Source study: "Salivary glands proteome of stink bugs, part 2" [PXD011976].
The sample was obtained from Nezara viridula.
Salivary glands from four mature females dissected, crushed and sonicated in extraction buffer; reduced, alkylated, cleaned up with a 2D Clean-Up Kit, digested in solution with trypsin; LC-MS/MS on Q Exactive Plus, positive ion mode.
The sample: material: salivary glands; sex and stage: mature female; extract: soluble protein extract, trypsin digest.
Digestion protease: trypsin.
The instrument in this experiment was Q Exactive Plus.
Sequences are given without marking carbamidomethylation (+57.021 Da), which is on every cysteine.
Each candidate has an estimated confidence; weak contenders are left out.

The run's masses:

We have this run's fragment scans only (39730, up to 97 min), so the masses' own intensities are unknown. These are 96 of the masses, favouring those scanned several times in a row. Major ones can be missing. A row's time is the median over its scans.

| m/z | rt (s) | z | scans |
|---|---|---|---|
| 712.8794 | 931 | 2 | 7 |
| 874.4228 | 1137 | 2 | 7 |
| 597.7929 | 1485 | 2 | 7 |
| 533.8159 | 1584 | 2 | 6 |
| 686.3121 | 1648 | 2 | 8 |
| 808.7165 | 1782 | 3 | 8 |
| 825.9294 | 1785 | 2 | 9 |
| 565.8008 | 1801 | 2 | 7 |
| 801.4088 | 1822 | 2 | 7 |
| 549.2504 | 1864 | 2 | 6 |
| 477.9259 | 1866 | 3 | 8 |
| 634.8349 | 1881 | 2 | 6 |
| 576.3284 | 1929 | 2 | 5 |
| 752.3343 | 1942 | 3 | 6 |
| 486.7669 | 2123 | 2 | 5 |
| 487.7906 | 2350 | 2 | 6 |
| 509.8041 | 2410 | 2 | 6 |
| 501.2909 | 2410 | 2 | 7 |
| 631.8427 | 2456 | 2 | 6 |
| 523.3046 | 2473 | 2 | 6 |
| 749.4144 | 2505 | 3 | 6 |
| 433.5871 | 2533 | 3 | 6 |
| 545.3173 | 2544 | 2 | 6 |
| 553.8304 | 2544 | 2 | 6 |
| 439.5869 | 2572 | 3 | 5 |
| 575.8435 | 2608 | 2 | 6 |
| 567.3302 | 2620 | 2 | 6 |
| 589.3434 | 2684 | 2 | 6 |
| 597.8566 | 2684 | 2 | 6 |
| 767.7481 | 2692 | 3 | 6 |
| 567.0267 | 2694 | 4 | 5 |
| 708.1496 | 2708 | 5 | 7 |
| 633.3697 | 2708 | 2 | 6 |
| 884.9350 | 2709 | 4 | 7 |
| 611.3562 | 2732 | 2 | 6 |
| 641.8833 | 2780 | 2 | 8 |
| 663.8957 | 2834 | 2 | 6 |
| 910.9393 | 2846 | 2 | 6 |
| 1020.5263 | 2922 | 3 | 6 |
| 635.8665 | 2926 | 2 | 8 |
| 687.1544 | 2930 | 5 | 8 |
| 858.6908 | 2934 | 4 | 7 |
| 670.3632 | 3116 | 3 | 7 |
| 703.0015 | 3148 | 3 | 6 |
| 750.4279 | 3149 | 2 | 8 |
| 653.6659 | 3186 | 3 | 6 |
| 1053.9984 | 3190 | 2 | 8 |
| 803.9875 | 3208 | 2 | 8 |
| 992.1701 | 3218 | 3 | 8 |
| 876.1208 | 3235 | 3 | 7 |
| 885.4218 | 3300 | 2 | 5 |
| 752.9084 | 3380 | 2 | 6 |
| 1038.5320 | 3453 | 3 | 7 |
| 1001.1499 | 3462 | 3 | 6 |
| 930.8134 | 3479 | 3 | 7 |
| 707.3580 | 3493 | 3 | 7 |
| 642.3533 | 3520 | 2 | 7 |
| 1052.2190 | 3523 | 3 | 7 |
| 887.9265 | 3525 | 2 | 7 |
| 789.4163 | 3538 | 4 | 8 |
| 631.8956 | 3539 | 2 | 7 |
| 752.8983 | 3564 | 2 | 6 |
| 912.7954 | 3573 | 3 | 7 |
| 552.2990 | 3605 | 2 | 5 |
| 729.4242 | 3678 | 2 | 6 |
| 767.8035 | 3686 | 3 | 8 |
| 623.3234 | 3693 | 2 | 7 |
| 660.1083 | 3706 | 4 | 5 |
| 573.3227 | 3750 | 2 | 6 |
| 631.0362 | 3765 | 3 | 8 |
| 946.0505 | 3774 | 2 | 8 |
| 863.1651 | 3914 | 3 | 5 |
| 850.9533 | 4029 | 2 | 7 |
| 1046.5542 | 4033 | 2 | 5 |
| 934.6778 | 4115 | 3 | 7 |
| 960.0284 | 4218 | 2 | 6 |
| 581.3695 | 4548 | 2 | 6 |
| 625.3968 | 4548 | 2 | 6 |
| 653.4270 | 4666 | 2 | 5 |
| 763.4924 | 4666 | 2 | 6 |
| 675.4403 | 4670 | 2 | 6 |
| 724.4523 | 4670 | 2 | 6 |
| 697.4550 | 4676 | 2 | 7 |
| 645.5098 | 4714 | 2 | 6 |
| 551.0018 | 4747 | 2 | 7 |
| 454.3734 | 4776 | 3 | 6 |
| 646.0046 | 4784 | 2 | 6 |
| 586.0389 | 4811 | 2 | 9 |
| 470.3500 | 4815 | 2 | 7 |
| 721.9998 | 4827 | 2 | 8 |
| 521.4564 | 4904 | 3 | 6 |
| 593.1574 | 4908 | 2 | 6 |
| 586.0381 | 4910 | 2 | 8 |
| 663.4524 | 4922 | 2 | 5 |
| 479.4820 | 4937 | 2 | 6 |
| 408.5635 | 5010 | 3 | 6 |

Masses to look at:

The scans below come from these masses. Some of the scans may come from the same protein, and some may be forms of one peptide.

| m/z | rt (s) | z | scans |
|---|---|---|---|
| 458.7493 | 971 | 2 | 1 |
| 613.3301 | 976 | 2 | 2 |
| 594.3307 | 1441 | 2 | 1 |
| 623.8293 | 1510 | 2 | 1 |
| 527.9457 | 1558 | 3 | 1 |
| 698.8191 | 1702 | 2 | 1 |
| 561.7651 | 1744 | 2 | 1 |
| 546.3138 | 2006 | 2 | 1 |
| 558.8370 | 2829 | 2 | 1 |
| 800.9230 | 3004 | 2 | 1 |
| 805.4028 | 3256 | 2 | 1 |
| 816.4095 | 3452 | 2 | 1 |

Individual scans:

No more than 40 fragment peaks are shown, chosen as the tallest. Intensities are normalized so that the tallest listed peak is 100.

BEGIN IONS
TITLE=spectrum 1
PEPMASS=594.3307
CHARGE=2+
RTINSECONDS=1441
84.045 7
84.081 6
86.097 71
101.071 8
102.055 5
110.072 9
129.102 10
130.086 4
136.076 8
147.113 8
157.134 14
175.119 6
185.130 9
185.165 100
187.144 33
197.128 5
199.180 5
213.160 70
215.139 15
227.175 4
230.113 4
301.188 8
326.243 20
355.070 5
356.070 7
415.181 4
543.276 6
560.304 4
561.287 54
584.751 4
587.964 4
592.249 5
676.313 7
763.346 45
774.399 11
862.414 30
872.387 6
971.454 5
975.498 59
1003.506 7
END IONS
Call: VILVSDPTTDK
Assignment confidence: 99%
From: Insulin-degrading enzyme (NEZAVI_LOCUS941, A0A9P0E3V3)
Matched peaks: y1 at 147.113 | y5 at 561.287 | y6 at 676.313 | y7 at 763.346 | y8 at 862.414 | y9 at 975.498 | b2 at 213.160 | b3 at 326.243 | y1-H2O at 129.102 | y1-NH3 at 130.086 | y5-H2O at 543.276 | a2 at 185.165 | IL-CO internal at 199.180 | IL internal at 227.175 | DPTT internal at 415.181 | Imm-K-NH3 at 84.081 | Imm-L/I at 86.097

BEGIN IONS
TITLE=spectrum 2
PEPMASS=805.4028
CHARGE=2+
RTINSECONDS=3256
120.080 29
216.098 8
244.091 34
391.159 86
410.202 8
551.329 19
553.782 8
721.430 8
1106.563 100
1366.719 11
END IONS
Call: NEFIPTNFDLFPR
Assignment confidence: 90%
From: Insulin-degrading enzyme (NEZAVI_LOCUS941, A0A9P0E3V3)
Matched peaks: y9 at 1106.563 | y9^2 at 553.782 | y11 at 1366.719 | b2 at 244.091 | b3 at 391.159 | a2 at 216.098 | Imm-F at 120.080

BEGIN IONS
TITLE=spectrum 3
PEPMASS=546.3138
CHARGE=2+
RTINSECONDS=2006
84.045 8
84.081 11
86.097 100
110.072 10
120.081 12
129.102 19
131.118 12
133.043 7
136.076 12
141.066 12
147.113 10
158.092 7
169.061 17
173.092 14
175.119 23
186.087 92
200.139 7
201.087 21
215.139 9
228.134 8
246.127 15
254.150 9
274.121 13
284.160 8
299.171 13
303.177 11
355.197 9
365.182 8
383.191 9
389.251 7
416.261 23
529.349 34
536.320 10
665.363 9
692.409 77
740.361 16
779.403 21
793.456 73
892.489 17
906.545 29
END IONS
Call: ANLTYILQR
Assignment confidence: 99%
From: Phosphatidylinositol-3-phosphatase SAC1 (NEZAVI_LOCUS3756, A0A9P0EAR4)
Matched peaks: y1 at 175.119 | y2 at 303.177 | y3 at 416.261 | y4 at 529.349 | y5 at 692.409 | y6 at 793.456 | y7 at 906.545 | b2 at 186.087 | b3 at 299.171 | b2-NH3 at 169.061 | b4-NH3 at 383.191 | a2 at 158.092 | NL-CO internal at 200.139 | LT internal at 215.139 | NL internal at 228.134 | Imm-Q-NH3 at 84.045 | Imm-L/I at 86.097 | Imm-Y at 136.076
Looks chimeric with: AELNEFLTR (2+), giving b2 at 201.087 | y3 at 389.251 | y4 at 536.320 | y5 at 665.363 | y6 at 779.403 | y7 at 892.489

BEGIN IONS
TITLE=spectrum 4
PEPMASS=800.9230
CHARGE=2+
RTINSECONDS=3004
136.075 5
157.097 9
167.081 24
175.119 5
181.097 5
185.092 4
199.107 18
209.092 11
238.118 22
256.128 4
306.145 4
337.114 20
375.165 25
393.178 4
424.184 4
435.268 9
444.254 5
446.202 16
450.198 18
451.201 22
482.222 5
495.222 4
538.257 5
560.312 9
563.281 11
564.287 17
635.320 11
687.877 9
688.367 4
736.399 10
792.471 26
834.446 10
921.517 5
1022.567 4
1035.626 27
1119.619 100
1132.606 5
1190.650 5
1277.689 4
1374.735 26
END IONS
Call: EPPSAPTEPFILFR
Assignment confidence: 99%
From: HMG box domain-containing protein (NEZAVI_LOCUS266, A0A9P0DXN3)
Matched peaks: y1 at 175.119 | y3 at 435.268 | y6 at 792.471 | y7 at 921.517 | y8 at 1022.567 | y9 at 1119.619 | y9^2 at 560.312 | y10 at 1190.650 | y11 at 1277.689 | y12 at 1374.735 | y12^2 at 687.877 | y13^2 at 736.399 | b5 at 482.222 | b2-H2O at 209.092 | b3-H2O at 306.145 | b4-H2O at 393.178 | a2 at 199.107 | PS-CO internal at 157.097 | PS-H2O internal at 167.081 | PS internal at 185.092 | PSA-H2O internal at 238.118 | PSA internal at 256.128

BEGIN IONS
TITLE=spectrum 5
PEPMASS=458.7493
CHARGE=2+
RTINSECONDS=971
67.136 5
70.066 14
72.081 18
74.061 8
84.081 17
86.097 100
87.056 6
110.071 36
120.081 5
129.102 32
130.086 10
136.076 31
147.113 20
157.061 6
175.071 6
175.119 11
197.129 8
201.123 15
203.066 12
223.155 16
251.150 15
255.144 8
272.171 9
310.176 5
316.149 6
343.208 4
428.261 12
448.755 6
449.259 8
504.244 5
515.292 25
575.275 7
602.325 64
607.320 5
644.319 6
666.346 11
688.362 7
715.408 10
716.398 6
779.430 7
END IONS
Call: HLLENYK
Assignment confidence: 99%
From: HMG box domain-containing protein (NEZAVI_LOCUS266, A0A9P0DXN3)
Matched peaks: y1 at 147.113 | y2 at 310.176 | y5 at 666.346 | y6 at 779.430 | b2 at 251.150 | b5 at 607.320 | y1-H2O at 129.102 | y1-NH3 at 130.086 | a2 at 223.155 | Imm-K-NH3 at 84.081 | Imm-L/I at 86.097 | Imm-N at 87.056 | Imm-H at 110.071 | Imm-Y at 136.076

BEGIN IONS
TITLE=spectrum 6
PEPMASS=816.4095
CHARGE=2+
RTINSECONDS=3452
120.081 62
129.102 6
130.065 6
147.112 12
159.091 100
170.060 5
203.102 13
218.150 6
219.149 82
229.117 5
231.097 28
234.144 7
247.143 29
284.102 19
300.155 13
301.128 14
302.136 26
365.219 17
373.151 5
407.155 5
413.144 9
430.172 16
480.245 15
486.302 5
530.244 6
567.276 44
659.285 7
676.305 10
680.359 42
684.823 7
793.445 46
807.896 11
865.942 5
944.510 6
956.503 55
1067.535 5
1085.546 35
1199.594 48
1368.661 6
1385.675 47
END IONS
Call: FVWNEYLLSDFAK
Assignment confidence: 99%
From: Phosphatidylinositol-3-phosphatase SAC1 (NEZAVI_LOCUS3756, A0A9P0EAR4)
Matched peaks: y1 at 147.112 | y2 at 218.150 | y3 at 365.219 | y4 at 480.245 | y5 at 567.276 | y6 at 680.359 | y7 at 793.445 | y8 at 956.503 | y9 at 1085.546 | y10 at 1199.594 | y11 at 1385.675 | b2 at 247.143 | b5 at 676.305 | y1-H2O at 129.102 | y9-H2O at 1067.535 | y11-NH3 at 1368.661 | y11-NH3^2 at 684.823 | b4-NH3 at 530.244 | b5-NH3 at 659.285 | a2 at 219.149 | parent-NH3^2 at 807.896 | WN internal at 301.128 | NEY internal at 407.155 | WNE internal at 430.172 | Imm-F at 120.081 | Imm-W at 159.091

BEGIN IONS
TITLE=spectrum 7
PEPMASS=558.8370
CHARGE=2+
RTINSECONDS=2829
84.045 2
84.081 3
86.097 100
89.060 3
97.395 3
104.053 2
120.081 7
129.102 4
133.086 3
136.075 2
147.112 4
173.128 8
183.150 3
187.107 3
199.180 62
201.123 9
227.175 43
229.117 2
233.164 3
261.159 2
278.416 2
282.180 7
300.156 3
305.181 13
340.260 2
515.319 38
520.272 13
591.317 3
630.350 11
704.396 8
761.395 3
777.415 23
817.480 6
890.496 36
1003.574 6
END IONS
Call: ILLEKIMEK
Assignment confidence: 65%
From: Insulin-degrading enzyme (NEZAVI_LOCUS941, A0A9P0E3V3), if the peptide is right
Matched peaks: y1 at 147.112 | y4 at 520.272 | y6 at 777.415 | y7 at 890.496 | y8 at 1003.574 | b2 at 227.175 | b3 at 340.260 | y1-H2O at 129.102 | a2 at 199.180 | Imm-E-H2O at 84.045 | Imm-K-NH3 at 84.081 | Imm-L/I at 86.097 | Imm-M at 104.053

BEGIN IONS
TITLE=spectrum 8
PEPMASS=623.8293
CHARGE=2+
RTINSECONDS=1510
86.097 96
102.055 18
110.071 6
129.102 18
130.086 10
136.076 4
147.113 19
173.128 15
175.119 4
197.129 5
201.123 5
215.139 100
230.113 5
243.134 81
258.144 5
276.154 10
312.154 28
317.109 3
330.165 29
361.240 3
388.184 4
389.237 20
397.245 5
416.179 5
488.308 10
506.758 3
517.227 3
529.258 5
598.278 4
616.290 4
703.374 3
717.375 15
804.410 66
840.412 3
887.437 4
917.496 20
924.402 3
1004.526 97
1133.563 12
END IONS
Call: LESISNDVIEK
Assignment confidence: 99%
From: Insulin-degrading enzyme (NEZAVI_LOCUS941, A0A9P0E3V3)
Matched peaks: y1 at 147.113 | y2 at 276.154 | y3 at 389.237 | y4 at 488.308 | y6 at 717.375 | y7 at 804.410 | y8 at 917.496 | y9 at 1004.526 | y10 at 1133.563 | b2 at 243.134 | b3 at 330.165 | y1-H2O at 129.102 | y1-NH3 at 130.086 | y2-H2O at 258.144 | b3-H2O at 312.154 | b8-H2O at 840.412 | a2 at 215.139 | SI-CO internal at 173.128 | SI internal at 201.123 | SND internal at 317.109 | SNDV internal at 416.179 | Imm-L/I at 86.097 | Imm-E at 102.055

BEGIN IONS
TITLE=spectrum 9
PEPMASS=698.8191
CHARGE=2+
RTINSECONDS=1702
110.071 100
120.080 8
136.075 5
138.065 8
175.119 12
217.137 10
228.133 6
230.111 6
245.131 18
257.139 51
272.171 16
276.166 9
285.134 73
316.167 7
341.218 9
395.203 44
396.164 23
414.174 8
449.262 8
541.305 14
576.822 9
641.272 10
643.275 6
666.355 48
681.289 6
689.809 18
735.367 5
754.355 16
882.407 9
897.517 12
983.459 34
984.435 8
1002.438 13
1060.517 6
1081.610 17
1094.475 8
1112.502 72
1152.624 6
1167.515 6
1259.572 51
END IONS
Call: HFETQLMDYGR
Assignment confidence: 99%
From: Phosphatidylinositol-3-phosphatase SAC1 (NEZAVI_LOCUS3756, A0A9P0EAR4)
Matched peaks: y1 at 175.119 | y3 at 395.203 | y5 at 641.272 | y6 at 754.355 | y7 at 882.407 | y8 at 983.459 | y9 at 1112.502 | y10 at 1259.572 | b2 at 285.134 | b3 at 414.174 | b8 at 1002.438 | b3-H2O at 396.164 | a2 at 257.139 | parent-H2O^2 at 689.809 | LM-CO internal at 217.137 | TQ internal at 230.111 | LM internal at 245.131 | Imm-H at 110.071 | Imm-F at 120.080 | Imm-Y at 136.075

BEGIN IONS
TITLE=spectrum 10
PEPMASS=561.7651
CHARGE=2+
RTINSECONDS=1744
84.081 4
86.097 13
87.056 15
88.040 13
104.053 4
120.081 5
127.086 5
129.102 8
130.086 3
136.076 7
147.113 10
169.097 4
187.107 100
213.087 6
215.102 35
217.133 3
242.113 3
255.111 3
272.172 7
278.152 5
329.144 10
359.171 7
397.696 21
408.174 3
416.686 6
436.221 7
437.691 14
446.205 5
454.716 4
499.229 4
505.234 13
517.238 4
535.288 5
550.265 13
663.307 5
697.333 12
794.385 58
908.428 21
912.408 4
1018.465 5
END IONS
Call: unassigned

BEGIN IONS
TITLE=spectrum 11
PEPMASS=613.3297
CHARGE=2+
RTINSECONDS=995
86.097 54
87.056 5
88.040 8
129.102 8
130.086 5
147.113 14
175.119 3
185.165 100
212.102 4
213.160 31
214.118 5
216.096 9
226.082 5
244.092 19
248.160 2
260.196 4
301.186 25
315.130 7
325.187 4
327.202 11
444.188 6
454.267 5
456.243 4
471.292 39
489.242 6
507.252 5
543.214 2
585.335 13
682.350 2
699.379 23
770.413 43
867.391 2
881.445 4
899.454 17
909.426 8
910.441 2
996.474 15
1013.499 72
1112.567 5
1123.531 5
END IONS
Call: LVNEANNPNLK
Assignment confidence: 99%
From: Phosphatidylinositol-3-phosphatase SAC1 (NEZAVI_LOCUS3756, A0A9P0EAR4)
Matched peaks: y1 at 147.113 | y2 at 260.196 | y4 at 471.292 | y5 at 585.335 | y6 at 699.379 | y7 at 770.413 | y8 at 899.454 | y9 at 1013.499 | y9^2 at 507.252 | y10 at 1112.567 | b2 at 213.160 | b3 at 327.202 | b4 at 456.243 | y1-H2O at 129.102 | y1-NH3 at 130.086 | y4-NH3 at 454.267 | y6-NH3 at 682.350 | y8-H2O at 881.445 | y9-NH3 at 996.474 | a2 at 185.165 | NP internal at 212.102 | VN internal at 214.118 | NE-CO internal at 216.096 | NE-H2O internal at 226.082 | NE internal at 244.092 | NEA internal at 315.130 | PNL internal at 325.187 | Imm-L/I at 86.097 | Imm-N at 87.056

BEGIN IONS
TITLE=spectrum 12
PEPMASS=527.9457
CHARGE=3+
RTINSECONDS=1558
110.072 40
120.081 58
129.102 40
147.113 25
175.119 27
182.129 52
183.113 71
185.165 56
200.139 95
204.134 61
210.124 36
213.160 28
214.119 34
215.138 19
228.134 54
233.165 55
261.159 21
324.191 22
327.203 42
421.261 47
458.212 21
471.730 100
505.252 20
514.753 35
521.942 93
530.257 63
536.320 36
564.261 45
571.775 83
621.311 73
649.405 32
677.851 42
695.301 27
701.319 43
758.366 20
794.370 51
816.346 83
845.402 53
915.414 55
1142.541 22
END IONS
Call: QVIVNLVDHSGSEGK
Assignment confidence: 99%
From: Phosphatidylinositol-3-phosphatase SAC1 (NEZAVI_LOCUS3756, A0A9P0EAR4)
Matched peaks: y1 at 147.113 | y2 at 204.134 | y6 at 564.261 | y7 at 701.319 | y8 at 816.346 | y9 at 915.414 | y9^2 at 458.212 | y10^2 at 514.753 | y11 at 1142.541 | y11^2 at 571.775 | y12^2 at 621.311 | y13^2 at 677.851 | b2 at 228.134 | y1-H2O at 129.102 | b2-H2O at 210.124 | b3-NH3 at 324.191 | b5-H2O at 536.320 | b6-H2O at 649.405 | a2 at 200.139 | parent-H2O^3 at 521.942 | VI-CO internal at 185.165 | VI internal at 213.160 | VN internal at 214.119 | IVN internal at 327.203 | Imm-H at 110.072

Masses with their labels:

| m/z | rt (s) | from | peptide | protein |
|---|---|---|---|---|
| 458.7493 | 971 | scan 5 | HLLENYK | HMG box domain-containing protein (A0A9P0DXN3) |
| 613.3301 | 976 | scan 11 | LVNEANNPNLK | Phosphatidylinositol-3-phosphatase SAC1 (A0A9P0EAR4) |
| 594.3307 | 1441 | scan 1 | VILVSDPTTDK | Insulin-degrading enzyme (A0A9P0E3V3) |
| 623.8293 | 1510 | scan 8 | LESISNDVIEK | Insulin-degrading enzyme (A0A9P0E3V3) |
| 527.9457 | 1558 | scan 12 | QVIVNLVDHSGSEGK | Phosphatidylinositol-3-phosphatase SAC1 (A0A9P0EAR4) |
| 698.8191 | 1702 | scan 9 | HFETQLMDYGR | Phosphatidylinositol-3-phosphatase SAC1 (A0A9P0EAR4) |
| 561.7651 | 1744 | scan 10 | not assigned | - |
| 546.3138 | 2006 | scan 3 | ANLTYILQR | Phosphatidylinositol-3-phosphatase SAC1 (A0A9P0EAR4) |
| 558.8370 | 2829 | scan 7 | ILLEKIMEK (uncertain) | Insulin-degrading enzyme (A0A9P0E3V3), if the peptide is right |
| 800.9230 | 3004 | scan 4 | EPPSAPTEPFILFR | HMG box domain-containing protein (A0A9P0DXN3) |
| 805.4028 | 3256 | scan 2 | NEFIPTNFDLFPR | Insulin-degrading enzyme (A0A9P0E3V3) |
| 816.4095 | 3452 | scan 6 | FVWNEYLLSDFAK | Phosphatidylinositol-3-phosphatase SAC1 (A0A9P0EAR4) |

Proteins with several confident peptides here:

- Scans 1, 2 and 8: 3 peptides of Insulin-degrading enzyme (NEZAVI_LOCUS941, A0A9P0E3V3). These scans cover residues 75-85, 502-512 and 528-540 of its 755 residues. Scan 7 may belong here too.
- Scans 3, 6, 9, 11 and 12: 5 peptides of Phosphatidylinositol-3-phosphatase SAC1 (NEZAVI_LOCUS3756, A0A9P0EAR4). These scans cover residues 170-182, 295-320, 328-338 and 410-418 of its 596 residues.
- Scans 4 and 5: 2 peptides of HMG box domain-containing protein (NEZAVI_LOCUS266, A0A9P0DXN3). These scans cover residues 514-520 and 590-603 of its 702 residues.